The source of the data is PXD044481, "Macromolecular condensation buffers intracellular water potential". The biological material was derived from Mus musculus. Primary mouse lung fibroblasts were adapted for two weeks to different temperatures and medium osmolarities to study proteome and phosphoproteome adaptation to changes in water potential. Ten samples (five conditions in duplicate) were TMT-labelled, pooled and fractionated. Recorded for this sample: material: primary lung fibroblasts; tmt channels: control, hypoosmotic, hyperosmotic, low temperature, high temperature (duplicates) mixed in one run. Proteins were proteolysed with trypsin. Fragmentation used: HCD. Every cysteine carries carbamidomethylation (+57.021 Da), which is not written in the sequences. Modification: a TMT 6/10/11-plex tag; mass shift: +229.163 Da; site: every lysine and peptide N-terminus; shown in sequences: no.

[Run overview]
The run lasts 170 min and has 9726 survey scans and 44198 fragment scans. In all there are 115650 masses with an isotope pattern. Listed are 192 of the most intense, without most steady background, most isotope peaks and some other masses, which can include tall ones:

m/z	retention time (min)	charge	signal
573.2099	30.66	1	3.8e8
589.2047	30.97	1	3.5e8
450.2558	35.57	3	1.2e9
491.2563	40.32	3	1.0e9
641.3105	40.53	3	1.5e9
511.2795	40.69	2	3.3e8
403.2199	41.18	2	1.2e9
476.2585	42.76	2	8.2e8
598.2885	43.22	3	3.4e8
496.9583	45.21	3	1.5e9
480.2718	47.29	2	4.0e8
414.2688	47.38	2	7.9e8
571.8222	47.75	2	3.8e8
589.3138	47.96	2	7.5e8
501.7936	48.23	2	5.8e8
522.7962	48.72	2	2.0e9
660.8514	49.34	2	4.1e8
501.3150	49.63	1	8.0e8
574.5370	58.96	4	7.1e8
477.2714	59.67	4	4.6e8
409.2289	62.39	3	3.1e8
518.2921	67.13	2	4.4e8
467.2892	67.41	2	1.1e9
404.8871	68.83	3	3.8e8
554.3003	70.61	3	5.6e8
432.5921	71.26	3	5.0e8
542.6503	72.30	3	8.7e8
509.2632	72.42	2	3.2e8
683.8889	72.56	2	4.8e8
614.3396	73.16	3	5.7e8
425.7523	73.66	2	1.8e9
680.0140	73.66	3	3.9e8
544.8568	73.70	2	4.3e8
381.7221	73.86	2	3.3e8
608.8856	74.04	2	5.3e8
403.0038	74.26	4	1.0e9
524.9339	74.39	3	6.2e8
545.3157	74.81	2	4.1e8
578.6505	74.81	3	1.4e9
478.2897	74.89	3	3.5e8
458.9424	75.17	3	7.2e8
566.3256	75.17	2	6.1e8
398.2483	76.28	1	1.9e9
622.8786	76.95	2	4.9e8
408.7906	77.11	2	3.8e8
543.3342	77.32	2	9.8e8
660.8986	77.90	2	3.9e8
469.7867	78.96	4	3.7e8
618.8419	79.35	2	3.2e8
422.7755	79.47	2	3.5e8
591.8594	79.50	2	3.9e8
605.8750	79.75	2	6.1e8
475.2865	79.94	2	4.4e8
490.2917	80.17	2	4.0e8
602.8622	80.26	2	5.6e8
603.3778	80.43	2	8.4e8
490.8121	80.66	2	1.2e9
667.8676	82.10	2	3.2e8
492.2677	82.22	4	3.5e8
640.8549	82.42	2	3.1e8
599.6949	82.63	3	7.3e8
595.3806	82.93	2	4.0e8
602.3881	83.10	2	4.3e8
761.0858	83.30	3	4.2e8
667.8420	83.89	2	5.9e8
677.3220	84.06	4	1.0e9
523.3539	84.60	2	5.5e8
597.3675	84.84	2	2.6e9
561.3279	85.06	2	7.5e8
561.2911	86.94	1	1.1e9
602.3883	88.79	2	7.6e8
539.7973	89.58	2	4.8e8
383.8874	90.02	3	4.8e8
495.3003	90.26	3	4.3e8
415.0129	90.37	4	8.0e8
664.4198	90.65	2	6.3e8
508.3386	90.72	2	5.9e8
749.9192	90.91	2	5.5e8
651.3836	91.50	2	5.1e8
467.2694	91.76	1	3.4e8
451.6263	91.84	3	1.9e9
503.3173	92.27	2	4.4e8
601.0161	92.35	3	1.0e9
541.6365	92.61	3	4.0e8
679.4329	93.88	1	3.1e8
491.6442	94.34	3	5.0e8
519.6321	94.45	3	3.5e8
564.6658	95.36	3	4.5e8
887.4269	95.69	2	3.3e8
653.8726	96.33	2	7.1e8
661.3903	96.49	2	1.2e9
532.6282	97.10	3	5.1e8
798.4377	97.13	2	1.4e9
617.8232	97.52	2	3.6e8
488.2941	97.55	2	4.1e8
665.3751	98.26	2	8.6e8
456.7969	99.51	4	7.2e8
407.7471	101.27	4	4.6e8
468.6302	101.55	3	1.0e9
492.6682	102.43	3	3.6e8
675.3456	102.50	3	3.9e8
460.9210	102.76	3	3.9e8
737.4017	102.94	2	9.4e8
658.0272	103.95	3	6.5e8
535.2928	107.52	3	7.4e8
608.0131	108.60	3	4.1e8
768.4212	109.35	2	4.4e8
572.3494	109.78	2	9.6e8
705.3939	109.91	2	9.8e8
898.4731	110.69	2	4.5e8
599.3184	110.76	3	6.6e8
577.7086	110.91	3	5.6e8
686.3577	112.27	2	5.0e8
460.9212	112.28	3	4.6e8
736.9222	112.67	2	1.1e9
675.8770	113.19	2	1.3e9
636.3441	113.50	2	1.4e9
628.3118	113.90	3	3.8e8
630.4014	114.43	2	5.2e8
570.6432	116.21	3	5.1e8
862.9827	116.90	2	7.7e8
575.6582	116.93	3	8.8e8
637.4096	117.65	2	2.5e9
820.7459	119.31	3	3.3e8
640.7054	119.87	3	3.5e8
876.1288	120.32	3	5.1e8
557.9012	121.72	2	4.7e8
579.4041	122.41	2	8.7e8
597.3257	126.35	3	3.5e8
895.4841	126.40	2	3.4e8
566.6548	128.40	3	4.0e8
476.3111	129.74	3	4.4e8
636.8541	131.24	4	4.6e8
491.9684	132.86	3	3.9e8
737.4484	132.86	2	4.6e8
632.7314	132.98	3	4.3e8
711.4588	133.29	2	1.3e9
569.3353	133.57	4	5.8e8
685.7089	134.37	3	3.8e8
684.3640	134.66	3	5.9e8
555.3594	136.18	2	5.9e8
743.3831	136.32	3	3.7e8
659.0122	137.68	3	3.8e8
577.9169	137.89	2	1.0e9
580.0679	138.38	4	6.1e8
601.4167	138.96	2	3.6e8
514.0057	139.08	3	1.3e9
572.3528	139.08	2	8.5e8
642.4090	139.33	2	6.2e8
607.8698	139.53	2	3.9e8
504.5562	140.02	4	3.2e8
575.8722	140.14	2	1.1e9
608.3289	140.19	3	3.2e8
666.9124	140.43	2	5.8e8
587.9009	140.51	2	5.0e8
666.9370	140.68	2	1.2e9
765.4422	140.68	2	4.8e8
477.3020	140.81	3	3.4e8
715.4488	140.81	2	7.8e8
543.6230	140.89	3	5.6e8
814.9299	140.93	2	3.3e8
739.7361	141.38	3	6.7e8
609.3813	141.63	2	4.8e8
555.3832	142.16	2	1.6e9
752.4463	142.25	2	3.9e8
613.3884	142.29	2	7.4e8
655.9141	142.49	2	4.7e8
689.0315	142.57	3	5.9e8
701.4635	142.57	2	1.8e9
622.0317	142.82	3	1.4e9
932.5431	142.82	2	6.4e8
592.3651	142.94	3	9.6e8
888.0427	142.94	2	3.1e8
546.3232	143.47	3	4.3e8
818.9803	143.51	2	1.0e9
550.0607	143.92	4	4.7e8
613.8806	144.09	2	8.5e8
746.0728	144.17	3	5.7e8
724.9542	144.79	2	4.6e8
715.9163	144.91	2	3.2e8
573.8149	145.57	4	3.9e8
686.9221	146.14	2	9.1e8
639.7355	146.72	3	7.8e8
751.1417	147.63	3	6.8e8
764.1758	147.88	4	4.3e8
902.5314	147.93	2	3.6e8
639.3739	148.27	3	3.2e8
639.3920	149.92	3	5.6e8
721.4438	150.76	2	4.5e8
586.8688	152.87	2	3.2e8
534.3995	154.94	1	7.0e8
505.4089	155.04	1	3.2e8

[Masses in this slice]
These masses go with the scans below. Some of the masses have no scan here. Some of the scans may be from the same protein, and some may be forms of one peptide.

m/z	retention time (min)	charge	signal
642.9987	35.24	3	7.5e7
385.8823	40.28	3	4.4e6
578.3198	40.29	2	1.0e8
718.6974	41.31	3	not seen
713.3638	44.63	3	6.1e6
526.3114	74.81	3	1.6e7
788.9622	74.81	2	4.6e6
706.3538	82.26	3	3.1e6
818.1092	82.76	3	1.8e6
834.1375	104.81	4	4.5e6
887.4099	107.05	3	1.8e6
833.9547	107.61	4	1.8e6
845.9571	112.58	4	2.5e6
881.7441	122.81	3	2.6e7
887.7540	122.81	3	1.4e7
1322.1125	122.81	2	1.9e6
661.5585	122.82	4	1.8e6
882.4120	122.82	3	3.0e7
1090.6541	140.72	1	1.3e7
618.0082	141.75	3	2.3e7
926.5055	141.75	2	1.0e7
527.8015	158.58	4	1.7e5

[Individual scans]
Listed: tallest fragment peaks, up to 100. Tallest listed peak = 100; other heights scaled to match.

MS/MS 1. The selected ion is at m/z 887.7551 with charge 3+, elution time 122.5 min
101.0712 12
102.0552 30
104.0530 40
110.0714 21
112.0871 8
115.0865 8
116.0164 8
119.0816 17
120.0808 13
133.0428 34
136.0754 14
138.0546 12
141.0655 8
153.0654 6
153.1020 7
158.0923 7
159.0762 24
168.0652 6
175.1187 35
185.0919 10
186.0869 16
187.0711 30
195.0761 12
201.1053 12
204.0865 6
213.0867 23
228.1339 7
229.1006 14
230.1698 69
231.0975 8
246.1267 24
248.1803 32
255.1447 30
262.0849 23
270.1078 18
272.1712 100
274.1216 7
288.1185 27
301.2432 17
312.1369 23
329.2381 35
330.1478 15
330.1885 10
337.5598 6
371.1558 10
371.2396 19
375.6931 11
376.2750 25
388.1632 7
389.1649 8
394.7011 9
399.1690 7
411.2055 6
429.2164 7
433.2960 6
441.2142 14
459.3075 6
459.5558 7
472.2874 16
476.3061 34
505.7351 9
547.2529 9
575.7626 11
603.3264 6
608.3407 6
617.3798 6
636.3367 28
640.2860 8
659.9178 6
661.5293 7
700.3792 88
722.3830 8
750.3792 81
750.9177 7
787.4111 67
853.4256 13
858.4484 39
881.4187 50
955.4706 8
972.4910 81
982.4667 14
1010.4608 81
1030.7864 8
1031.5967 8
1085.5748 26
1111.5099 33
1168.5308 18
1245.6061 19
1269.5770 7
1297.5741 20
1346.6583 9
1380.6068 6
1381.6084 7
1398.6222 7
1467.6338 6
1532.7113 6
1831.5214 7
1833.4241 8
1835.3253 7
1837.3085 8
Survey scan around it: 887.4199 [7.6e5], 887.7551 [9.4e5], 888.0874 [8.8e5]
Rank 1: VFCNM[+15.9949]ETGETCINASPMTVPR selected as M+2
How sure: fairly high
From: Collagen alpha-1(III) chain (Col3a1, P08121)
Peak labels: 272.1712 [y2] | 700.3792 [y6] | 750.3792 [b4] | 972.4910 [y9] | 230.1698 [whole tag] | 787.4111 [y7] | 104.0530 [immonium M] | 858.4484 [y8] | 329.2381 [b1] | 175.1187 [y1] | 476.3061 [b2] | 133.0428 [immonium C(cam)] | 102.0552 [immonium E] | 255.1447 [y2-NH3] | 187.0711 [int GE] | 636.3367 [b3] | 288.1185 [int ETG] | 1085.5748 [y10] | 159.0762 [int TG] | 246.1267 [int CI-CO] | 213.0867 [int ET-H2O] | 262.0849 [int NM[+15.9949]] | 312.1369 [int PMT-H2O] | 1245.6061 [y11] | 371.2396 [y3] | 270.1078 [int ETG-H2O] | 301.2432 [a1] | 186.0869 [int NA] | 472.2874 [y4] | 330.1478 [int PMT] | 229.1006 [int PM] | 120.0808 [immonium F] | 201.1053 [int PM-CO] | 185.0919 [int SP] | 1346.6583 [y12] | 722.3830 [a4] | 955.4706 [y9-NH3] | 231.0975 [int ET] | 141.0655 [int TG-H2O] | 389.1649 [int TGET] | 112.0871 [immonium R-NH3] | 158.0923 [y1-NH3] | 228.1339 [y4-NH3++] | 388.1632 [int CIN] | 274.1216 [int CI] | 429.2164 [int PMTV] | 603.3264 [y5] | 608.3407 [a3] | 1532.7113 [y14]

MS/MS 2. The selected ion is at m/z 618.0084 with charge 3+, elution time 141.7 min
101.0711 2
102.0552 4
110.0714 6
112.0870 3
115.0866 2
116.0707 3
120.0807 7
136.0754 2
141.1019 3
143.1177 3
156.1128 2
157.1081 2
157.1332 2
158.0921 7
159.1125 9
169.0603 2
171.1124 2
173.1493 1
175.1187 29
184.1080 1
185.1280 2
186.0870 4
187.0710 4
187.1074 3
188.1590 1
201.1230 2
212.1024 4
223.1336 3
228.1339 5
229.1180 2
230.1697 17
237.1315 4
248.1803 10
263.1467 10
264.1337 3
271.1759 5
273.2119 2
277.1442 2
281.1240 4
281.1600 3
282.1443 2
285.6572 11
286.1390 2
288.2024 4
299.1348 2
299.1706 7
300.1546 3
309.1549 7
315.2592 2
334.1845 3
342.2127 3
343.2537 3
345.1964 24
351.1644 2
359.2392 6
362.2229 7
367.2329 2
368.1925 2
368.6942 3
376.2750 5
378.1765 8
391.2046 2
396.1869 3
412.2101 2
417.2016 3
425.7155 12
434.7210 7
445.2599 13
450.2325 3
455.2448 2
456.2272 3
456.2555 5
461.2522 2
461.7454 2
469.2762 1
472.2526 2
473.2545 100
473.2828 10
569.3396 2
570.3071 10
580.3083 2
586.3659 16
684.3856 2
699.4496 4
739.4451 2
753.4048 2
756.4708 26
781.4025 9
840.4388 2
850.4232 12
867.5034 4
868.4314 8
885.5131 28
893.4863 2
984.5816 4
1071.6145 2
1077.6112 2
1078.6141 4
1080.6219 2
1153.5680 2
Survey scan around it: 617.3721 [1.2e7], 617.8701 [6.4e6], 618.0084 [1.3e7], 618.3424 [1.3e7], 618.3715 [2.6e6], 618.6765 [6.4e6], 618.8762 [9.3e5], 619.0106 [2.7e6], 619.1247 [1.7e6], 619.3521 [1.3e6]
Rank 1: DQPPNSVEGLLNALR
How sure: high
From: CYFIP-related Rac1 interactor B (Cyrib, Q921M7)
Peak labels: 473.2545 [b2] | 175.1187 [y1] | 885.5131 [y8] | 756.4708 [y7] | 345.1964 [b1] | 230.1697 [whole tag] | 586.3659 [y5] | 445.2599 [a2] | 850.4232 [b6-H2O] | 473.2828 [y4] | 570.3071 [b3] | 781.4025 [b5] | 159.1125 [int SV-CO] | 868.4314 [b6] | 158.0921 [y1-NH3] | 309.1549 [int PPN] | 299.1706 [int LNA] | 359.2392 [y3] | 271.1759 [y2-NH3] | 228.1339 [int LN] | 456.2555 [y4-NH3] | 187.0710 [int EG] | 281.1240 [int PNS-H2O] | 288.2024 [y2] | 867.5034 [y8-H2O] | 699.4496 [y6] | 102.0552 [immonium E] | 186.0870 [int NA] | 984.5816 [y9] | 212.1024 [int PN] | 300.1546 [int EGL] | 396.1869 [int PPNS] | 456.2272 [b2-NH3] | 112.0870 [immonium R-NH3] | 143.1177 [int GL-CO] | 187.1074 [int SV] | 342.2127 [y3-NH3] | 299.1348 [int PNS] | 840.4388 [a6] | 282.1443 [int EGL-H2O] | 1071.6145 [y10] | 229.1180 [int VE] | 157.1332 [int AL-CO] | 455.2448 [b2-H2O] | 201.1230 [int VE-CO] | 171.1124 [int GL] | 169.0603 [int EG-H2O] | 569.3396 [y5-NH3] | 101.0711 [immonium Q] | 286.1390 [int VEG] | 739.4451 [y7-NH3] | 753.4048 [a5] | 1153.5680 [b9] | 185.1280 [int AL] | 157.1081 [y1-H2O] | 184.1080 [int PN-CO]

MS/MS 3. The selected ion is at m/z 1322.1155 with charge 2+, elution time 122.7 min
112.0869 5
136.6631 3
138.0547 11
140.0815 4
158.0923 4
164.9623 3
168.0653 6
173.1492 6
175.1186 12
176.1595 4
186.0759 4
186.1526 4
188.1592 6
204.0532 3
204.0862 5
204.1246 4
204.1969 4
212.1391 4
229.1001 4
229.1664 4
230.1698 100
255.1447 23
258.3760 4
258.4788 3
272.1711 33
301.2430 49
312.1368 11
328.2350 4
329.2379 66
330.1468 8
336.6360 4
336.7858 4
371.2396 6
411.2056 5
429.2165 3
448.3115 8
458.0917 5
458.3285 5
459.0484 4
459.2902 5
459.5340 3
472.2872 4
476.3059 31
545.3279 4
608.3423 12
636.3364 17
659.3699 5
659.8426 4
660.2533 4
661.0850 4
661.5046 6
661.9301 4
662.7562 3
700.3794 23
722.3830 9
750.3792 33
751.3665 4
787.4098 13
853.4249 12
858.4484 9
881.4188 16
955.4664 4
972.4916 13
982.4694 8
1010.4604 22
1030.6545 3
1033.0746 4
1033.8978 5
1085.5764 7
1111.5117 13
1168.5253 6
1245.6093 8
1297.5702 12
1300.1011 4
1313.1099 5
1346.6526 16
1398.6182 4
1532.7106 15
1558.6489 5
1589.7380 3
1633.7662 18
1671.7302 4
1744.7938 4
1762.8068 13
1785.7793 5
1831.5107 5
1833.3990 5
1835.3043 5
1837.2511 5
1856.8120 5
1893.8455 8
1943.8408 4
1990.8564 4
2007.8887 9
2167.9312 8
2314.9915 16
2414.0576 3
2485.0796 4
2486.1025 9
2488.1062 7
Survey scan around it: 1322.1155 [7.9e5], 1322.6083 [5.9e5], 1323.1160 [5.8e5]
Rank 1: VFCNMETGETCINASPMTVPR
How sure: high
From: Collagen alpha-1(III) chain (Col3a1, P08121)
Peak labels: 230.1698 [whole tag] | 329.2379 [b1] | 301.2430 [a1] | 272.1711 [y2] | 750.3792 [b4] | 476.3059 [b2] | 700.3794 [y6] | 255.1447 [y2-NH3] | 1010.4604 [b6] | 1633.7662 [y15] | 636.3364 [b3] | 1346.6526 [y12] | 2314.9915 [y20] | 881.4188 [b5] | 1532.7106 [y14] | 1762.8068 [y16] | 787.4098 [y7] | 1111.5117 [b7] | 972.4916 [y9] | 853.4249 [a5] | 175.1186 [y1] | 1297.5702 [b9] | 608.3423 [a3] | 312.1368 [int PMT-H2O] | 2007.8887 [y18] | 722.3830 [a4] | 858.4484 [y8] | 1245.6093 [y11] | 1893.8455 [y17] | 982.4694 [a6] | 2167.9312 [y19] | 330.1468 [int PMT] | 448.3115 [a2] | 1085.5764 [y10] | 371.2396 [y3] | 1168.5253 [b8] | 1313.1099 [precursor-H2O++] | 1558.6489 [b11] | 112.0869 [immonium R-NH3] | 1785.7793 [b13] | 1856.8120 [b14] | 472.2872 [y4] | 1943.8408 [b15] | 1990.8564 [y18-NH3] | 229.1001 [int PM] | 1398.6182 [b10] | 955.4664 [y9-NH3] | 1671.7302 [b12] | 1744.7938 [y16-H2O] | 158.0923 [y1-NH3] | 429.2165 [int PMTV]

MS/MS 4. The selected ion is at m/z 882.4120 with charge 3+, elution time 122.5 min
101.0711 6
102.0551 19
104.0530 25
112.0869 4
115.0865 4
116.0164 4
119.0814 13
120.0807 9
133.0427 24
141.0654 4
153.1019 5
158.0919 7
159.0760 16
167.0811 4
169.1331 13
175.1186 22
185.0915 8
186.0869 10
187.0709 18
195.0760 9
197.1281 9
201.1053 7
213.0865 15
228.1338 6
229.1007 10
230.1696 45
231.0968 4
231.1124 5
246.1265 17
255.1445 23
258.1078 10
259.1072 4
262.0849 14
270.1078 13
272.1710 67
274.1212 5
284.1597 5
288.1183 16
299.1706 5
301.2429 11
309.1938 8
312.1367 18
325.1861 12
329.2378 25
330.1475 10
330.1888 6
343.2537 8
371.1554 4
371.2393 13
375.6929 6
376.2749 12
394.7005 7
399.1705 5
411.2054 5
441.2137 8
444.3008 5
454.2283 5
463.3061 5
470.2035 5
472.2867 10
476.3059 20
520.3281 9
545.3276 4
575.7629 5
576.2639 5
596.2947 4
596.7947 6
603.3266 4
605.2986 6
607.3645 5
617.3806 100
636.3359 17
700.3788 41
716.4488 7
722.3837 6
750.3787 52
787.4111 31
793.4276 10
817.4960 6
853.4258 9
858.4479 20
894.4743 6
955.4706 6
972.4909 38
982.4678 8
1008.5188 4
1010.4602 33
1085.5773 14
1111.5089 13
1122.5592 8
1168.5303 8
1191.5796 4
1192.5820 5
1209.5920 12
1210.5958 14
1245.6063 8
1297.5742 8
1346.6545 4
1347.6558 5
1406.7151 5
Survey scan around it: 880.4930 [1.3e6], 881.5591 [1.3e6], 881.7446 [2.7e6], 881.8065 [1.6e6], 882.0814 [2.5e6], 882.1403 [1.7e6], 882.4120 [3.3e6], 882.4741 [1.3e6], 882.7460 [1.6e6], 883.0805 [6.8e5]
Rank 1: VFCNMETGETCINASPMTVPR selected as M+2
How sure: high
From: Collagen alpha-1(III) chain (Col3a1, P08121)
Peak labels: 272.1710 [y2] | 750.3787 [b4] | 230.1696 [whole tag] | 700.3788 [y6] | 972.4909 [y9] | 1010.4602 [b6] | 787.4111 [y7] | 329.2378 [b1] | 104.0530 [immonium M] | 133.0427 [immonium C(cam)] | 255.1445 [y2-NH3] | 175.1186 [y1] | 858.4479 [y8] | 476.3059 [b2] | 102.0551 [immonium E] | 312.1367 [int PMT-H2O] | 187.0709 [int GE] | 246.1265 [int CI-CO] | 636.3359 [b3] | 159.0760 [int TG] | 288.1183 [int ETG] | 213.0865 [int ET-H2O] | 1085.5773 [y10] | 262.0849 [int TC] | 270.1078 [int ETG-H2O] | 1111.5089 [b7] | 371.2393 [y3] | 169.1331 [int VP-CO] | 301.2429 [a1] | 472.2867 [y4] | 186.0869 [int NA] | 330.1475 [int PMT] | 229.1007 [int PM] | 120.0807 [immonium F] | 197.1281 [int VP] | 185.0915 [int SP] | 1297.5742 [b9] | 982.4678 [a6] | 1245.6063 [y11] | 1168.5303 [b8] | 201.1053 [int PM-CO] | 158.0919 [y1-NH3] | 228.1338 [y4-NH3++] | 722.3837 [a4] | 955.4706 [y9-NH3] | 274.1212 [int CI] | 1347.6558 [y12 isotope] | 299.1706 [int INA] | 231.0968 [int ET] | 603.3266 [y5] | 141.0654 [int TG-H2O] | 167.0811 [int SP-H2O] | 1346.6545 [y12] | 112.0869 [immonium R-NH3]

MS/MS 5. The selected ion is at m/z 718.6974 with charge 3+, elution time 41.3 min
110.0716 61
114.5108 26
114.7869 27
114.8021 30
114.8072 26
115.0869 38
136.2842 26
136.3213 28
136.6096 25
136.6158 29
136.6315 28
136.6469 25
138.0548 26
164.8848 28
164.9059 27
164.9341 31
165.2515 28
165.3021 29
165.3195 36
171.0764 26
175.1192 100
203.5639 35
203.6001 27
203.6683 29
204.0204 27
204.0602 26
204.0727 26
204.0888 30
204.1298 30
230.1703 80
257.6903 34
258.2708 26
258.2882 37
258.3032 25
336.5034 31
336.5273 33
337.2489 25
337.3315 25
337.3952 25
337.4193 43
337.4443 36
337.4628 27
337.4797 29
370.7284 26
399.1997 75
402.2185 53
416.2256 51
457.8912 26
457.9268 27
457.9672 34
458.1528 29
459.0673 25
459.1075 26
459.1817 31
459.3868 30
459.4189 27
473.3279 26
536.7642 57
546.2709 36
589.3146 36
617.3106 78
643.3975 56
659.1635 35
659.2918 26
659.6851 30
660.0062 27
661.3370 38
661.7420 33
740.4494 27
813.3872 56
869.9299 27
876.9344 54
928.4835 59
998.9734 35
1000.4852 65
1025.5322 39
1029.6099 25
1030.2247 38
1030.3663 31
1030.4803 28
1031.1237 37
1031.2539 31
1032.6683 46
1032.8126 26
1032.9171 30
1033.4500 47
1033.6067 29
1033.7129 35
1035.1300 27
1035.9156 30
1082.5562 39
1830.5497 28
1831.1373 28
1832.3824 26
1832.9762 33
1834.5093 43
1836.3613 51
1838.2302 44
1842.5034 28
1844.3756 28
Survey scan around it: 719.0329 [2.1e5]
Rank 1: GDSGAP[+15.9949]GERGPP[+15.9949]GTAGIP[+15.9949]GAR
How sure: very low
From: Collagen alpha-1(III) chain (Col3a1, P08121), if the peptide is right
Peak labels: 175.1192 [y1] | 230.1703 [whole tag] | 617.3106 [b5] | 399.1997 [y4-NH3] | 928.4835 [y10] | 536.7642 [b9++] | 813.3872 [b16++] | 876.9344 [y19++] | 402.2185 [b2] | 416.2256 [y4] | 1082.5562 [y12] | 1025.5322 [y11] | 589.3146 [a5] | 546.2709 [b4] | 869.9299 [b17++]

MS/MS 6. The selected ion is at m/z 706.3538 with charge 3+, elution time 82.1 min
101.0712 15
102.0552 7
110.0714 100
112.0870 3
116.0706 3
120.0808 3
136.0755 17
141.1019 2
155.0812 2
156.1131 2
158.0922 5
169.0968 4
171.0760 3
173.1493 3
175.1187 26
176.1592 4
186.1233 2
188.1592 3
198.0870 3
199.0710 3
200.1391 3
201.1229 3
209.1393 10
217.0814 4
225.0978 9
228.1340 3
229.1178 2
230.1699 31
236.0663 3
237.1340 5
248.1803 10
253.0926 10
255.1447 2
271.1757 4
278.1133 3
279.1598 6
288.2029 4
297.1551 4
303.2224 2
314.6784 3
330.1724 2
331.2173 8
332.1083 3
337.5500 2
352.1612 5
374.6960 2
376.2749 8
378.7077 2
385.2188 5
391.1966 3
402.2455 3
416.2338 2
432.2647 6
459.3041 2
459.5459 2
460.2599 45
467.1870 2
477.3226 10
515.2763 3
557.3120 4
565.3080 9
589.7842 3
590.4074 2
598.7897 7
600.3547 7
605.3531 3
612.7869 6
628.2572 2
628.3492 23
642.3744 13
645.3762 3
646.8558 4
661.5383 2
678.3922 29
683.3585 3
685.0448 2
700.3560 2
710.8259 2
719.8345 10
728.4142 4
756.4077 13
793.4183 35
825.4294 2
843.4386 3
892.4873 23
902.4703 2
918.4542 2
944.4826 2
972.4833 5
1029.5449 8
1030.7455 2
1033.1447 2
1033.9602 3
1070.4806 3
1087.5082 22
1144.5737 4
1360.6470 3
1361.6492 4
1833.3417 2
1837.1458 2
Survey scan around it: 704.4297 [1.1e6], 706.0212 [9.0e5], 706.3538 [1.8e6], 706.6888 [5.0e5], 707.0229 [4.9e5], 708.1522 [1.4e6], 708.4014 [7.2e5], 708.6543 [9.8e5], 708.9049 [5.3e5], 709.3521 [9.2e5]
Rank 1: TEPAQSEDHVDIYNLR selected as M+1
How sure: high
From: SH3 and PX domain-containing protein 2B (Sh3pxd2b, A2AAY5)
Peak labels: 110.0714 [immonium H] | 460.2599 [b2] | 793.4183 [y6] | 230.1699 [whole tag] | 678.3922 [y5] | 175.1187 [y1] | 628.3492 [b4] | 892.4873 [y7] | 1087.5082 [b8] | 136.0755 [immonium Y] | 101.0712 [immonium Q] | 756.4077 [b5] | 253.0926 [int DH] | 719.8345 [b11++] | 209.1393 [int HV-CO] | 565.3080 [y4] | 225.0978 [int DH-CO] | 1029.5449 [y8] | 331.2173 [b1] | 600.3547 [a4] | 102.0552 [immonium E] | 612.7869 [b9++] | 432.2647 [a2] | 158.0922 [y1-NH3] | 972.4833 [b7] | 385.2188 [y3-NH3] | 352.1612 [int DHV] | 237.1340 [int HV] | 271.1757 [y2-NH3] | 297.1551 [int PAQ] | 557.3120 [b3] | 288.2029 [y2] | 169.0968 [int PA] | 1144.5737 [y9] | 217.0814 [int SE] | 728.4142 [a5] | 1361.6492 [y11 isotope] | 112.0870 [immonium R-NH3] | 278.1133 [int YN] | 843.4386 [b6] | 200.1391 [int NL-CO] | 402.2455 [y3] | 515.2763 [y8++] | 332.1083 [int SED] | 1360.6470 [y11] | 201.1229 [int DI-CO] | 228.1340 [int NL] | 199.0710 [int SE-H2O] | 1070.4806 [b8-NH3] | 391.1966 [int IYN] | 303.2224 [a1] | 467.1870 [int DHVD] | 825.4294 [b6-H2O] | 229.1178 [int DI] | 141.1019 [int PA-CO] | 944.4826 [a7] | 710.8259 [b11-H2O++] | 628.2572 [int PAQSED]

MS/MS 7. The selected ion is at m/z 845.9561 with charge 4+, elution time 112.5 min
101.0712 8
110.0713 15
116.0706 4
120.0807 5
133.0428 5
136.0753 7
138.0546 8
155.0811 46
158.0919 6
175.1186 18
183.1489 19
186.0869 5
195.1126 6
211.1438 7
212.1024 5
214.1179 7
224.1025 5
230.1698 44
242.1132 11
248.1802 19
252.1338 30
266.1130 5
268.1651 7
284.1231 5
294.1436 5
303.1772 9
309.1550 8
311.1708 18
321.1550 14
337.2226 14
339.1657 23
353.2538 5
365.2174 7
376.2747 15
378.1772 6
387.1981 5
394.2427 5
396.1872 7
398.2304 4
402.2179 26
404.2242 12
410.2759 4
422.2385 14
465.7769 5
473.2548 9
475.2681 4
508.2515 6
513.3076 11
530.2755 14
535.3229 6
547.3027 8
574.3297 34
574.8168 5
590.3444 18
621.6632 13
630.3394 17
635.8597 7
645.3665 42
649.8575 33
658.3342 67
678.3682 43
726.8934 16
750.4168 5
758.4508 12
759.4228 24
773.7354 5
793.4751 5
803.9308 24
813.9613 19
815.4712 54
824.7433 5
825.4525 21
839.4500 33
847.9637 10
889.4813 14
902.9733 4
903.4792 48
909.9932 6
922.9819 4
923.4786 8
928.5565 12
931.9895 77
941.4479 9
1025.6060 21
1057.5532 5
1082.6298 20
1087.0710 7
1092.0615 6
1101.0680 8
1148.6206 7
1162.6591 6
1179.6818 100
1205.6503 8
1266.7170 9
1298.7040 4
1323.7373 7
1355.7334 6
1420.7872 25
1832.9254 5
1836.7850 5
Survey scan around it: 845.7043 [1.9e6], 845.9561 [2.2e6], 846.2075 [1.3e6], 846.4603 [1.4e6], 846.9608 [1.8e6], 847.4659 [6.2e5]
Rank 1: GDAGQPGEKGPPGAQGPPGSPGPLGIAGLTGAR selected as M+1
How sure: high
From: Collagen alpha-1(III) chain (Col3a1, P08121)
Peak labels: 1179.6818 [y13] | 931.9895 [b16++] | 658.3342 [b5] | 815.4712 [y9] | 903.4792 [b15++] | 155.0811 [int PG] | 230.1698 [whole tag] | 678.3682 [b10++] | 645.3665 [y7] | 574.3297 [y6] | 649.8575 [b9++] | 839.4500 [b14++] | 252.1338 [int GPP] | 402.2179 [b2] | 1420.7872 [y16] | 803.9308 [b13++] | 759.4228 [y17++] | 339.1657 [int PPGS] | 1025.6060 [y11] | 1082.6298 [y12] | 183.1489 [int PL-CO] | 175.1186 [y1] | 590.3444 [y13++] | 630.3394 [a5] | 726.8934 [b11++] | 422.2385 [int PGPLG] | 530.2755 [b4] | 928.5565 [y10] | 404.2242 [y4] | 758.4508 [y8] | 513.3076 [y11++] | 242.1132 [int PGS] | 941.4479 [b8] | 303.1772 [y3] | 473.2548 [b3] | 1266.7170 [y14] | 309.1550 [int GPPG] | 923.4786 [b16-NH3++] | 1101.0680 [b20++] | 101.0712 [immonium Q] | 396.1872 [int PGSPG] | 211.1438 [int PL] | 268.1651 [int GPL] | 1323.7373 [y15] | 365.2174 [int PGPL] | 1092.0615 [b20-H2O++] | 1355.7334 [b10] | 508.2515 [int PPGAQG] | 535.3229 [int PGPLGI] | 195.1126 [int PP] | 1162.6591 [y13-NH3] | 158.0919 [y1-NH3] | 224.1025 [int PGS-H2O] | 284.1231 [int PGE] | 1057.5532 [b19++] | 186.0869 [int GQ] | 266.1130 [int PGE-H2O] | 750.4168 [y17-H2O++] | 387.1981 [y4-NH3] | 1298.7040 [b9] | 922.9819 [b16-H2O++]

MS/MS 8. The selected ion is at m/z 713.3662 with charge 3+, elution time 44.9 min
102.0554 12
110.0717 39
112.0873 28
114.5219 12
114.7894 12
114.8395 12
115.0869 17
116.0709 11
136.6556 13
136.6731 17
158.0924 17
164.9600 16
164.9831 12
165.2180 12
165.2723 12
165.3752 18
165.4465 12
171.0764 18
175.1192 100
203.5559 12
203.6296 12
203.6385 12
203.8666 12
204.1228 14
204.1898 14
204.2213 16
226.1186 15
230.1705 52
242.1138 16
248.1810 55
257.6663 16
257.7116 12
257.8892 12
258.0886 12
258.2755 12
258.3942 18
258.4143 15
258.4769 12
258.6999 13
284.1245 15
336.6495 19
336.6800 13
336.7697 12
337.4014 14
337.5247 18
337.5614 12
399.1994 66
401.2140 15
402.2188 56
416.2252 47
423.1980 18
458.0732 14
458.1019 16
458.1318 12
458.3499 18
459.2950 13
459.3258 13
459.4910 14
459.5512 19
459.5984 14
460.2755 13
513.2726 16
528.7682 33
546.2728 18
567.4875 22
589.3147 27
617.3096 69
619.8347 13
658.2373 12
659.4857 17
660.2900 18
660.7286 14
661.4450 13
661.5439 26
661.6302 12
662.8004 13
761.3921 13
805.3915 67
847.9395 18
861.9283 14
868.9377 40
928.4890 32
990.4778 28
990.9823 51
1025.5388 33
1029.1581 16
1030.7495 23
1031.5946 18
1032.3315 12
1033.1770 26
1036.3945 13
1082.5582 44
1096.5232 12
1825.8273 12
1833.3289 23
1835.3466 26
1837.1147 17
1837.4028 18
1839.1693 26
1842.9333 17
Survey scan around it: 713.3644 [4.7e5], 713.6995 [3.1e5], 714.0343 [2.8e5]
Rank 1: GDSGAPGERGPP[+15.9949]GTAGIP[+15.9949]GAR
How sure: medium
From: Collagen alpha-1(III) chain (Col3a1, P08121), if the peptide is right
Peak labels: 175.1192 [y1] | 617.3096 [b5] | 805.3915 [b16++] | 399.1994 [y4-NH3] | 402.2188 [b2] | 230.1705 [whole tag] | 416.2252 [y4] | 1082.5582 [y12] | 868.9377 [y19++] | 1025.5388 [y11] | 528.7682 [b9++] | 928.4890 [y10] | 112.0873 [immonium R-NH3] | 589.3147 [a5] | 546.2728 [b4] | 158.0924 [y1-NH3] | 242.1138 [int P[+15.9949]GA] | 513.2726 [y11++] | 226.1186 [int GAP] | 284.1245 [int PGE] | 861.9283 [b17++] | 761.3921 [y16++] | 619.8347 [y13++] | 1096.5232 [b10-NH3] | 102.0554 [immonium E]

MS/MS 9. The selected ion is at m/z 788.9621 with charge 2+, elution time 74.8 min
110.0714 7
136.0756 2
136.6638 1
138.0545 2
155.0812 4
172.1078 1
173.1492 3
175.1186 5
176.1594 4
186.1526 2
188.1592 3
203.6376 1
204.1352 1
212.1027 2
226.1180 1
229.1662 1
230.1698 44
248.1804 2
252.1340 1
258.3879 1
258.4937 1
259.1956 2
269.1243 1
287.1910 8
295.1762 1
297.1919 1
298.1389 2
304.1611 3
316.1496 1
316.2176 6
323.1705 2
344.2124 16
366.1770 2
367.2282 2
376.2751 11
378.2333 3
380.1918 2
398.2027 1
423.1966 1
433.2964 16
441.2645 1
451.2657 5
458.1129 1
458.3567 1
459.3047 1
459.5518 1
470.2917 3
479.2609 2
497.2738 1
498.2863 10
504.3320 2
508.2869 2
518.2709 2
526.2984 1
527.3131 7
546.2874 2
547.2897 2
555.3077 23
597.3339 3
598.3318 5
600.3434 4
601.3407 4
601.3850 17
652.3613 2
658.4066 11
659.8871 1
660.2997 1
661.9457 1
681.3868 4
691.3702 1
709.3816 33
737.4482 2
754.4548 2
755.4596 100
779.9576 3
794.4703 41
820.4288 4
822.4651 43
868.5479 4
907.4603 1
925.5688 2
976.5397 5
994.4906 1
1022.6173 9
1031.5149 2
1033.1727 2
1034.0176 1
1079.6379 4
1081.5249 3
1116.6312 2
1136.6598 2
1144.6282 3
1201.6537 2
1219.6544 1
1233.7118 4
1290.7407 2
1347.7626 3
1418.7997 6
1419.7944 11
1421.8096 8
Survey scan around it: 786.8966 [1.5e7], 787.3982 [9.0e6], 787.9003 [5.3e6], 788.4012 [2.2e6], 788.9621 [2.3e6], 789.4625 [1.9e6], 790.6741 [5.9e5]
Rank 1: GGPGGPGLPGPAGK
How sure: high
From: Collagen alpha-1(III) chain (Col3a1, P08121)
Peak labels: 755.4596 [y6] | 230.1698 [whole tag] | 822.4651 [b8] | 794.4703 [a8] | 709.3816 [b7] | 555.3077 [b5] | 601.3850 [y4] | 344.2124 [b2] | 433.2964 [y2] | 658.4066 [y5] | 376.2751 [y1] | 498.2863 [b4] | 1022.6173 [y9] | 287.1910 [b1] | 527.3131 [a5] | 316.2176 [a2] | 976.5397 [b10] | 681.3868 [a7] | 155.0812 [int GP] | 1079.6379 [y10] | 1233.7118 [y12] | 868.5479 [y7] | 779.9576 [precursor-H2O++] | 1144.6282 [b12] | 470.2917 [a4] | 323.1705 [int PGPA] | 259.1956 [a1] | 212.1027 [int GPG] | 504.3320 [y3] | 479.2609 [int PGGPGL] | 925.5688 [y8] | 1290.7407 [y13] | 1201.6537 [b13] | 366.1770 [int PGGPG] | 1116.6312 [a12] | 652.3613 [b6] | 1136.6598 [y11] | 380.1918 [int PGPAG] | 441.2645 [b3] | 269.1243 [int GPGG] | 226.1180 [int GPA] | 691.3702 [b7-H2O] | 252.1340 [int PGP]

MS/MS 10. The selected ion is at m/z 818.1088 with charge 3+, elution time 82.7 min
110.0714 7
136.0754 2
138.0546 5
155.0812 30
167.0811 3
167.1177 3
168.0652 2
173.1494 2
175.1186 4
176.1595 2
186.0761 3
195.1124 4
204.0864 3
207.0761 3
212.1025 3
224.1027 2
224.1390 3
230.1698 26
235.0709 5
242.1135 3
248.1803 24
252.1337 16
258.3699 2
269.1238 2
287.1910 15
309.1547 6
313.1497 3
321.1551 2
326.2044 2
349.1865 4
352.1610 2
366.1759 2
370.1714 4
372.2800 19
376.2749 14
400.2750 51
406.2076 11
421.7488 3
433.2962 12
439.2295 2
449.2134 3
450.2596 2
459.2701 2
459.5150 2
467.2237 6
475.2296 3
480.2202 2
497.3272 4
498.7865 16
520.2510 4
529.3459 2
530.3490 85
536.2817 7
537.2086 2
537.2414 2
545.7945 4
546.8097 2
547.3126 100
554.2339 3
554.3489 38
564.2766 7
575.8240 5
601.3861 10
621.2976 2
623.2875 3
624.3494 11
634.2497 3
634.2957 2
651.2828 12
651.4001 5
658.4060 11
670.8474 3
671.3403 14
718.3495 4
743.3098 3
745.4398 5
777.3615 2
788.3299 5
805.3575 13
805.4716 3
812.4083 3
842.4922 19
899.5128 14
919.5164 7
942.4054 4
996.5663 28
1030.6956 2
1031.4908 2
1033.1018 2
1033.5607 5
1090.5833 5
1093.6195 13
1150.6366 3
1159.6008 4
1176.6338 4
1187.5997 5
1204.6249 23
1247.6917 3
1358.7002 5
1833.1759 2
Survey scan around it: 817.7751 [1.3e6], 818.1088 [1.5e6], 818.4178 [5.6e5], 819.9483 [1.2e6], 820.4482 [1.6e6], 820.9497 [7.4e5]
Rank 1: GLPGPPGNNGNPGPPGPSGAPGK selected as M+1
How sure: high
From: Collagen alpha-1(III) chain (Col3a1, P08121)
Peak labels: 547.3126 [y10++] | 530.3490 [y3] | 400.2750 [b2] | 554.3489 [b4] | 155.0812 [int PG] | 996.5663 [y9] | 230.1698 [whole tag] | 1204.6249 [b11] | 372.2800 [a2] | 842.4922 [y7] | 252.1337 [int PGP] | 498.7865 [y9++] | 287.1910 [b1] | 899.5128 [y8] | 376.2749 [y1] | 1093.6195 [y10] | 433.2962 [y2] | 406.2076 [int PGPPG] | 624.3494 [y12++] | 658.4060 [y5] | 601.3861 [y4] | 919.5164 [b8] | 467.2237 [int PGPSGA] | 309.1547 [int GPPG] | 1358.7002 [b13] | 1090.5833 [b10] | 745.4398 [y6] | 651.4001 [b5] | 1187.5997 [b11-NH3] | 575.8240 [y11++] | 1033.5607 [b9] | 1176.6338 [a11] | 497.3272 [b3] | 195.1124 [int PP] | 520.2510 [int PGPPGN] | 349.1865 [int PGPP] | 554.2339 [int PGNNGN] | 313.1497 [int PSGA] | 1150.6366 [y11] | 1247.6917 [y12] | 421.7488 [y7++] | 212.1025 [int NP] | 805.4716 [b7] | 167.1177 [int PP-CO] | 242.1135 [int GPS] | 480.2202 [int PPGNN] | 450.2596 [y8++] | 366.1759 [int PPGN] | 269.1238 [int PGN] | 224.1027 [int GPS-H2O] | 537.2414 [int PPGNNG]

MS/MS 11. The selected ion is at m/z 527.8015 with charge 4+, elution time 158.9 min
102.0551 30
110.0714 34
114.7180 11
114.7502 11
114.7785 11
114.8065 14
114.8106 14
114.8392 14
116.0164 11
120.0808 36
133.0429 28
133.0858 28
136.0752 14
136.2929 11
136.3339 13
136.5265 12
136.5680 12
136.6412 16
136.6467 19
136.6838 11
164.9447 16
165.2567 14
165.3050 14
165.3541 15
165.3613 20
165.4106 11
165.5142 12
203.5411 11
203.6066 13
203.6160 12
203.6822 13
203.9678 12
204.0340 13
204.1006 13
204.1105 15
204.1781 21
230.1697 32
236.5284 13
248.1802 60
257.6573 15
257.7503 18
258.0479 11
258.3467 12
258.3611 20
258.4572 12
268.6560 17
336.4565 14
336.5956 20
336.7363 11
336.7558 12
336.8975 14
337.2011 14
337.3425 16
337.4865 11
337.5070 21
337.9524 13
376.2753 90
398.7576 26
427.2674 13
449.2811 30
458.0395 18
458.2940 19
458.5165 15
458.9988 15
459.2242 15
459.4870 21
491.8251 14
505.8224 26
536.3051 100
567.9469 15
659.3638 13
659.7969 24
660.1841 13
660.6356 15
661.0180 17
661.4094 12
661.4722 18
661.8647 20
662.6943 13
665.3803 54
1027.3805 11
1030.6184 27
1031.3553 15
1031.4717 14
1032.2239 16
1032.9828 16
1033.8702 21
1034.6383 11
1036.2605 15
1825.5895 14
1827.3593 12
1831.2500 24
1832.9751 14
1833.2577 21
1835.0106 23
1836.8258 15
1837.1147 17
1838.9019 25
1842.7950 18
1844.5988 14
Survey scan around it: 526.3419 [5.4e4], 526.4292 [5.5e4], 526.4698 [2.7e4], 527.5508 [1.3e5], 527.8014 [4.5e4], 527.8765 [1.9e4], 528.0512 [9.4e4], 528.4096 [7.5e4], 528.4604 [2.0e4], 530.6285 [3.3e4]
Rank 1: no peptide assigned

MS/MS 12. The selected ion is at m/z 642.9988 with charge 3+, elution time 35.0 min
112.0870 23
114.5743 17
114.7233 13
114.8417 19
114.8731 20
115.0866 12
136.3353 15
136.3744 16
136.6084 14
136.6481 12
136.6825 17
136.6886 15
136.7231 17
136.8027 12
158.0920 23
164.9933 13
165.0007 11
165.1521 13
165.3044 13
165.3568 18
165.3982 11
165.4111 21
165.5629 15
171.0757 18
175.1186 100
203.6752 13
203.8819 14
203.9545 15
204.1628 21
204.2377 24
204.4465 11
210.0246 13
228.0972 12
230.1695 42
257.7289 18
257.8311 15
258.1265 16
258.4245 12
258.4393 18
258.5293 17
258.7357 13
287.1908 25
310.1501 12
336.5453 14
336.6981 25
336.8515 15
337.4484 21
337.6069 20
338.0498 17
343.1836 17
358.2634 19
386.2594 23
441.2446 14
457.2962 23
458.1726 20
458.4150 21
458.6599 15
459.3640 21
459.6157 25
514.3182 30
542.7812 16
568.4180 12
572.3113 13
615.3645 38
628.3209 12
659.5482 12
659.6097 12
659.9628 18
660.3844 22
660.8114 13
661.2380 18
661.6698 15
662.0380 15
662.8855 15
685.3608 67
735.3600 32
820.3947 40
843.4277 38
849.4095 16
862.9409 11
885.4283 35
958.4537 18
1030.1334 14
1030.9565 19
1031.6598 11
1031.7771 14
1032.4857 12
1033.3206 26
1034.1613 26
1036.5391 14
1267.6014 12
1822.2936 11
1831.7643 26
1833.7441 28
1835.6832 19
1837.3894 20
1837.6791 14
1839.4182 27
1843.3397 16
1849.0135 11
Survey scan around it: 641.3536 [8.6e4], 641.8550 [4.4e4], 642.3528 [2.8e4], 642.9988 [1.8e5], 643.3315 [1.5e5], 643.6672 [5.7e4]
Rank 1: GVAGEP[+15.9949]GRDGTP[+15.9949]GGP[+15.9949]GIR
How sure: medium
From: Collagen alpha-1(III) chain (Col3a1, P08121), if the peptide is right
Peak labels: 175.1186 [y1] | 685.3608 [y7] | 230.1695 [whole tag] | 820.3947 [b16++] | 843.4277 [y9] | 735.3600 [b14++] | 514.3182 [b4] | 287.1908 [b1] | 112.0870 [immonium R-NH3] | 158.0920 [y1-NH3] | 457.2962 [b3] | 386.2594 [b2] | 358.2634 [a2] | 958.4537 [y10] | 343.1836 [y7++] | 542.7812 [b9++] | 441.2446 [y4-NH3] | 572.3113 [y6] | 1267.6014 [y13-NH3] | 228.0972 [int P[+15.9949]GG]

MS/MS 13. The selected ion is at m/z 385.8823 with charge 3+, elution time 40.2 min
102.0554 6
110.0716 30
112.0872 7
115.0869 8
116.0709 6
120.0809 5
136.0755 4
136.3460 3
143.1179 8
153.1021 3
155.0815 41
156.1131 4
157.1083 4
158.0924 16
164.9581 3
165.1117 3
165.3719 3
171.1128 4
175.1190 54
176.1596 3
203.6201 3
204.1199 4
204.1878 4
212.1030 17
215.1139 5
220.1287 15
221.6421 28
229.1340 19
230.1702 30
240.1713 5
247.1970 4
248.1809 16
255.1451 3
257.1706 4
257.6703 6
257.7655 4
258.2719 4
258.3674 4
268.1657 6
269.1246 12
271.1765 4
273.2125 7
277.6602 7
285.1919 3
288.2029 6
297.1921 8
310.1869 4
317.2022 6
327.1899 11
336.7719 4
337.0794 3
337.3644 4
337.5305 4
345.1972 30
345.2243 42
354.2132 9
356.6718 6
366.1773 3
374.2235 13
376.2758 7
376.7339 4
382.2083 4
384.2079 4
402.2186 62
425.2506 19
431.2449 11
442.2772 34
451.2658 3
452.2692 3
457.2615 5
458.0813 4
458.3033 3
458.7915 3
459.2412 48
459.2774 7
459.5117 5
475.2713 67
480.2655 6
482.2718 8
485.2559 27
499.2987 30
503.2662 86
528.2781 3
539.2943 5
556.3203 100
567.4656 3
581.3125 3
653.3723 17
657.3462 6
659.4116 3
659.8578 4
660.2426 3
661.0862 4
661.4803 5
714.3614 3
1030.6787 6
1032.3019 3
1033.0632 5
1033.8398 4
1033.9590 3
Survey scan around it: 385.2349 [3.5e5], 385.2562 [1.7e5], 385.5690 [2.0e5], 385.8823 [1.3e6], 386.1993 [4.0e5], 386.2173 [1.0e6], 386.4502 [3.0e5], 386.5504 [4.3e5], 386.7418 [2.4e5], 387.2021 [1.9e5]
Rank 1: DGTPGGPGIR
How sure: high
From: Collagen alpha-1(III) chain (Col3a1, P08121)
Peak labels: 556.3203 [y6] | 503.2662 [b3] | 475.2713 [a3] | 402.2186 [b2] | 175.1190 [y1] | 345.2243 [y3] | 155.0815 [int PG] | 442.2772 [y4] | 499.2987 [y5] | 345.1972 [b1] | 230.1702 [whole tag] | 221.6421 [y4++] | 485.2559 [b3-H2O] | 425.2506 [y4-NH3] | 212.1030 [int PGG] | 653.3723 [y7] | 158.0924 [y1-NH3] | 374.2235 [a2] | 269.1246 [int GGPG] | 327.1899 [y7++] | 482.2718 [y5-NH3] | 143.1179 [int GI-CO] | 112.0872 [immonium R-NH3] | 657.3462 [b5] | 268.1657 [int PGI] | 288.2029 [y2] | 317.2022 [a1] | 539.2943 [y6-NH3] | 271.1765 [y2-NH3] | 171.1128 [int GI] | 157.1083 [y1-H2O] | 384.2079 [b2-H2O] | 366.1773 [int PGGPG] | 714.3614 [b6]

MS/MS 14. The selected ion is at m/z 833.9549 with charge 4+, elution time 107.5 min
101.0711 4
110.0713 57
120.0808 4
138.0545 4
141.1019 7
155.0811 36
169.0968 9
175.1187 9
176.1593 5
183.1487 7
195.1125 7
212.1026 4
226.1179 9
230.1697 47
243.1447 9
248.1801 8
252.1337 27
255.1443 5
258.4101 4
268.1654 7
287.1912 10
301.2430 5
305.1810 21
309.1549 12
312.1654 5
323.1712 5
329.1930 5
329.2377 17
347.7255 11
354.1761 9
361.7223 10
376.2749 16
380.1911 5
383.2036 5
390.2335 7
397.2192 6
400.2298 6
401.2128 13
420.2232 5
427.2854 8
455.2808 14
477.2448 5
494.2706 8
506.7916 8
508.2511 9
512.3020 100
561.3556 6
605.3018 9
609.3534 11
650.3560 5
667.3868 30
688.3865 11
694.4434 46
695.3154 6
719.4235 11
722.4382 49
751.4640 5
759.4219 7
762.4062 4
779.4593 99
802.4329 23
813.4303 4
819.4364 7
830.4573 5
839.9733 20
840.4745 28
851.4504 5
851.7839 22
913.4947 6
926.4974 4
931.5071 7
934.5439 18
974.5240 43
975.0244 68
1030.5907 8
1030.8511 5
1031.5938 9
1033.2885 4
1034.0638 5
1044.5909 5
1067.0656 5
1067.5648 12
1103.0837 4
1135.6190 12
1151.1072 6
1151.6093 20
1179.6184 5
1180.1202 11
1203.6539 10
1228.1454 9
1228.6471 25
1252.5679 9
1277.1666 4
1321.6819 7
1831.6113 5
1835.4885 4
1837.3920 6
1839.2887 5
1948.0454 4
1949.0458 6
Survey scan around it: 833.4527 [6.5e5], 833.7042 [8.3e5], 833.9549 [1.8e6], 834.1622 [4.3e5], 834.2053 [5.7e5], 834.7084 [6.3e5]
Rank 1: GPAGPIGPPGPAGQPGDKGEGGSPGLPGIAGPR selected as M+2
How sure: high
From: Collagen alpha-1(III) chain (Col3a1, P08121)
Peak labels: 512.3020 [b4] | 779.4593 [b7] | 975.0244 [y19++ isotope] | 722.4382 [b6] | 230.1697 [whole tag] | 694.4434 [a6] | 974.5240 [y19++] | 667.3868 [y7] | 840.4745 [y16++ isotope] | 252.1337 [int GPP] | 1228.6471 [y25++ isotope] | 851.7839 [y26+++ isotope] | 1151.6093 [y23++ isotope] | 839.9733 [y16++] | 934.5439 [y10] | 455.2808 [b3] | 309.1549 [int GPPG] | 1067.5648 [y21++ isotope] | 1135.6190 [y13] | 1180.1202 [y24++ isotope] | 609.3534 [b5] | 287.1912 [b1] | 1228.1454 [y25++] | 508.2511 [int PGPAGQ] | 226.1179 [int PAG] | 1031.5938 [b10 isotope] | 175.1187 [y1] | 354.1761 [int PAGQ] | 427.2854 [a3] | 1030.5907 [b10] | 268.1654 [int GPI] | 1321.6819 [y15] | 1151.1072 [y23++] | 1949.0458 [y19 isotope] | 400.2298 [y4] | 851.4504 [y26+++] | 1067.0656 [y21++] | 650.3560 [y7-NH3] | 329.1930 [y3] | 751.4640 [a7] | 323.1712 [int PAGP] | 1179.6184 [y24++] | 1034.0638 [b19++] | 312.1654 [y3-NH3] | 380.1911 [int PGPAG] | 383.2036 [y4-NH3] | 477.2448 [int PPGPAG] | 420.2232 [int PPGPA] | 255.1443 [y2-NH3] | 813.4303 [int PGDKGE] | 1948.0454 [y19] | 101.0711 [immonium Q]

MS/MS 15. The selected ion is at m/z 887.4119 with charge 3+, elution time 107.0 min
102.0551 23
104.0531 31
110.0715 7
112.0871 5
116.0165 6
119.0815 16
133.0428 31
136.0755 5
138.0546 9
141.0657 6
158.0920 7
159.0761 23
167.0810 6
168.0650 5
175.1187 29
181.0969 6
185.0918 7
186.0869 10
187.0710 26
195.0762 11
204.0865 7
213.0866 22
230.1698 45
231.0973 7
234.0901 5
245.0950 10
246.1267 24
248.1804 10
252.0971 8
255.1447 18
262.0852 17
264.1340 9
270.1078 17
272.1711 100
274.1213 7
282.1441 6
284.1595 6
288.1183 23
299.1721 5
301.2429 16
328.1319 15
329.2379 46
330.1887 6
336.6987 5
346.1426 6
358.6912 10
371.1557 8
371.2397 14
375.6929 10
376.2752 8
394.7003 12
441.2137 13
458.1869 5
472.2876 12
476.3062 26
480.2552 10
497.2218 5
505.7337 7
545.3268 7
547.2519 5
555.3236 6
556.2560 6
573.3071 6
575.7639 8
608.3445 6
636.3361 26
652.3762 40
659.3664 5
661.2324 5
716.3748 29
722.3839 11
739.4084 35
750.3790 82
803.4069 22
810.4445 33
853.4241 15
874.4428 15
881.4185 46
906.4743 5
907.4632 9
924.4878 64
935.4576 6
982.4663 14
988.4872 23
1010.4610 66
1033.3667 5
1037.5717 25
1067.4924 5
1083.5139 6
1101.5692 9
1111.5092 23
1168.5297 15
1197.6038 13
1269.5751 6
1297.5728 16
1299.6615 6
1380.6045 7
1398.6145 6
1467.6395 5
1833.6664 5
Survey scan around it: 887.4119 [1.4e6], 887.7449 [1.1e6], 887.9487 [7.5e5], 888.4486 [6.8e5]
Rank 1: VFCNMETGETCINASPM[+15.9949]TVPR selected as M+1
How sure: medium
Competing matches: VFCNMETGETCINASP[+15.9949]MTVPR selected as M+1 (very low)
From: Collagen alpha-1(III) chain (Col3a1, P08121)
Peak labels for the first candidate: 272.1711 [y2] | 750.3790 [b4] | 1010.4610 [b6] | 924.4878 [y9-CH4SO] | 329.2379 [b1] | 881.4185 [b5] | 230.1698 [whole tag] | 652.3762 [y6-CH4SO] | 739.4084 [y7-CH4SO] | 810.4445 [y8-CH4SO] | 104.0531 [immonium M] | 133.0428 [immonium C(cam)] | 175.1187 [y1] | 716.3748 [y6] | 476.3062 [b2] | 636.3361 [b3] | 187.0710 [int GE] | 1037.5717 [y10-CH4SO] | 246.1267 [int CI-CO] | 288.1183 [int ETG] | 988.4872 [y9] | 102.0551 [immonium E] | 1111.5092 [b7] | 159.0761 [int TG] | 803.4069 [y7] | 213.0866 [int ET-H2O] | 255.1447 [y2-NH3] | 262.0852 [int TC] | 270.1078 [int ETG-H2O] | 301.2429 [a1] | 1297.5728 [b9] | 328.1319 [int PM[+15.9949]T-H2O] | 853.4241 [a5] | 874.4428 [y8] | 1168.5297 [b8] | 371.2397 [y3] | 982.4663 [a6] | 1197.6038 [y11-CH4SO] | 472.2876 [y4] | 722.3839 [a4] | 186.0869 [int NA] | 358.6912 [y6++] | 245.0950 [int PM[+15.9949]] | 1101.5692 [y10] | 1380.6045 [b10-H2O] | 158.0920 [y1-NH3] | 274.1213 [int CI] | 185.0918 [int SP] | 231.0973 [int ET] | 1269.5751 [a9] | 141.0657 [int TG-H2O] | 167.0810 [int SP-H2O] | 1398.6145 [b10] | 608.3445 [a3] | 346.1426 [int PM[+15.9949]T] | 555.3236 [y5-CH4SO] | 1083.5139 [a7] | 112.0871 [immonium R-NH3] | 234.0901 [int TC-CO] | 299.1721 [int INA]

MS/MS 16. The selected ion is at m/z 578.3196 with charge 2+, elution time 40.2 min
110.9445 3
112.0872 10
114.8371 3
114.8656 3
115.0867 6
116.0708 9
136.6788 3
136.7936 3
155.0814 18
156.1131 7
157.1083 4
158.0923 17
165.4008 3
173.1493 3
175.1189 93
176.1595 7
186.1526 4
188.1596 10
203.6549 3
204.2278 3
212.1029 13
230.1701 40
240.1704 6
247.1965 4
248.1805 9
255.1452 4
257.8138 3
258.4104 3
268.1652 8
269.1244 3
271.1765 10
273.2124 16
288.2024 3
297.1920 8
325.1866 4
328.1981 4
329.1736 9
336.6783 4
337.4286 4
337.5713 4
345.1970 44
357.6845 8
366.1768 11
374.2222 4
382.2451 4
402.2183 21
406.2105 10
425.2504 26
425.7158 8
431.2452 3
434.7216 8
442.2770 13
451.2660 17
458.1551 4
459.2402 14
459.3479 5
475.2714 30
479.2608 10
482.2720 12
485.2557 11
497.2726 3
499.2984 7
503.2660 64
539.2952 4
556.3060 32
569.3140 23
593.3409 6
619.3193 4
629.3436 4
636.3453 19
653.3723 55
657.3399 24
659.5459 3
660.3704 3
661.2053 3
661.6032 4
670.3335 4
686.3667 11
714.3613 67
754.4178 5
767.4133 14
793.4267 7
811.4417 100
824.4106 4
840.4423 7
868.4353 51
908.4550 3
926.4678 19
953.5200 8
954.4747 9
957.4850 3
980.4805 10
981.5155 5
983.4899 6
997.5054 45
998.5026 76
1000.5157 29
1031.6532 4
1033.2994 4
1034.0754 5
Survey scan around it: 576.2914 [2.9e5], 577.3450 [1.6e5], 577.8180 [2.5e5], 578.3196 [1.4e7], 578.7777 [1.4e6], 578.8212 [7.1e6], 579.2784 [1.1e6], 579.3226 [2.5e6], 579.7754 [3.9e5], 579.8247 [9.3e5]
Same neutral mass as scan 13, at another charge and at about the same time. The peaks in common include that scan's b3, b5, b6, y1, y2, y4, y5 and y7.
Rank 1: DGTPGGPGIR
How sure: high
From: Collagen alpha-1(III) chain (Col3a1, P08121)
Peak labels: 811.4417 [y9] | 175.1189 [y1] | 714.3613 [b6] | 503.2660 [b3] | 653.3723 [y7] | 868.4353 [b8] | 345.1970 [b1] | 230.1701 [whole tag] | 475.2714 [a3] | 425.2504 [y4-NH3] | 657.3399 [b5] | 569.3140 [precursor-H2O++] | 402.2183 [b2] | 636.3453 [y7-NH3] | 155.0814 [int PG] | 158.0923 [y1-NH3] | 212.1029 [int PGG] | 442.2770 [y4] | 482.2720 [y5-NH3] | 366.1768 [int PGGPG] | 485.2557 [b3-H2O] | 686.3667 [a6] | 112.0872 [immonium R-NH3] | 271.1765 [y2-NH3] | 479.2608 [int PGGPGI] | 953.5200 [a9] | 268.1652 [int PGI] | 499.2984 [y5] | 840.4423 [a8] | 793.4267 [y9-H2O] | 981.5155 [b9] | 754.4178 [y8] | 328.1981 [y3-NH3] | 539.2952 [y6-NH3] | 157.1083 [y1-H2O] | 374.2222 [a2] | 325.1866 [int GPGI] | 629.3436 [a5] | 288.2024 [y2] | 269.1244 [int GGPG]

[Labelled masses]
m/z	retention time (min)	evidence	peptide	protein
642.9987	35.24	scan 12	GVAGEP[+15.9949]GRDGTP[+15.9949]GGP[+15.9949]GIR (uncertain)	Col3a1, if the peptide is right
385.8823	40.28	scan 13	DGTPGGPGIR	Col3a1
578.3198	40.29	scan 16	DGTPGGPGIR	Col3a1
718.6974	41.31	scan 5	GDSGAP[+15.9949]GERGPP[+15.9949]GTAGIP[+15.9949]GAR (only a guess)	Col3a1, if the peptide is right
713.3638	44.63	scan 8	GDSGAPGERGPP[+15.9949]GTAGIP[+15.9949]GAR (uncertain)	Col3a1, if the peptide is right
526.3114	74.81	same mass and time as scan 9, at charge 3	GGPGGPGLPGPAGK	Col3a1
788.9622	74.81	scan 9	GGPGGPGLPGPAGK	Col3a1
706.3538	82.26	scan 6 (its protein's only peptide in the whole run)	TEPAQSEDHVDIYNLR selected as M+1	Sh3pxd2b (rests on one peptide)
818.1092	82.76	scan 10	GLPGPPGNNGNPGPPGPSGAPGK selected as M+1	Col3a1
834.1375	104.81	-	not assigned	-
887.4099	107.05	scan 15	VFCNMETGETCINASPM[+15.9949]TVPR selected as M+1 (site uncertain)	Col3a1
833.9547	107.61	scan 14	GPAGPIGPPGPAGQPGDKGEGGSPGLPGIAGPR selected as M+2	Col3a1
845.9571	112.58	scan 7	GDAGQPGEKGPPGAQGPPGSPGPLGIAGLTGAR selected as M+1	Col3a1
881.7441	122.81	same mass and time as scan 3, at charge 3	VFCNMETGETCINASPMTVPR	Col3a1
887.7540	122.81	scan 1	VFCNM[+15.9949]ETGETCINASPMTVPR selected as M+2	Col3a1
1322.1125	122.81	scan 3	VFCNMETGETCINASPMTVPR	Col3a1
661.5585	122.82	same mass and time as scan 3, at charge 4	VFCNMETGETCINASPMTVPR	Col3a1
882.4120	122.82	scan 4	VFCNMETGETCINASPMTVPR selected as M+2	Col3a1
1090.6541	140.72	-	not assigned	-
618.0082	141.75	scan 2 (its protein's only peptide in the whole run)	DQPPNSVEGLLNALR	Cyrib (rests on one peptide)
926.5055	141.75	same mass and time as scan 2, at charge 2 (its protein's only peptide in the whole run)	DQPPNSVEGLLNALR	Cyrib (rests on one peptide)
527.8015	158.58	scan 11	not assigned	-

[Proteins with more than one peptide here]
- Scans 1, 3, 4, 7, 9, 10, 13, 14, 15 and 16: 6 peptides of Collagen alpha-1(III) chain (Col3a1, P08121). These scans cover residues 526-535, 596-609, 761-793, 878-900, 923-955 and 1290-1310 of its 1464 residues. Scans 5, 8 and 12 may belong here too.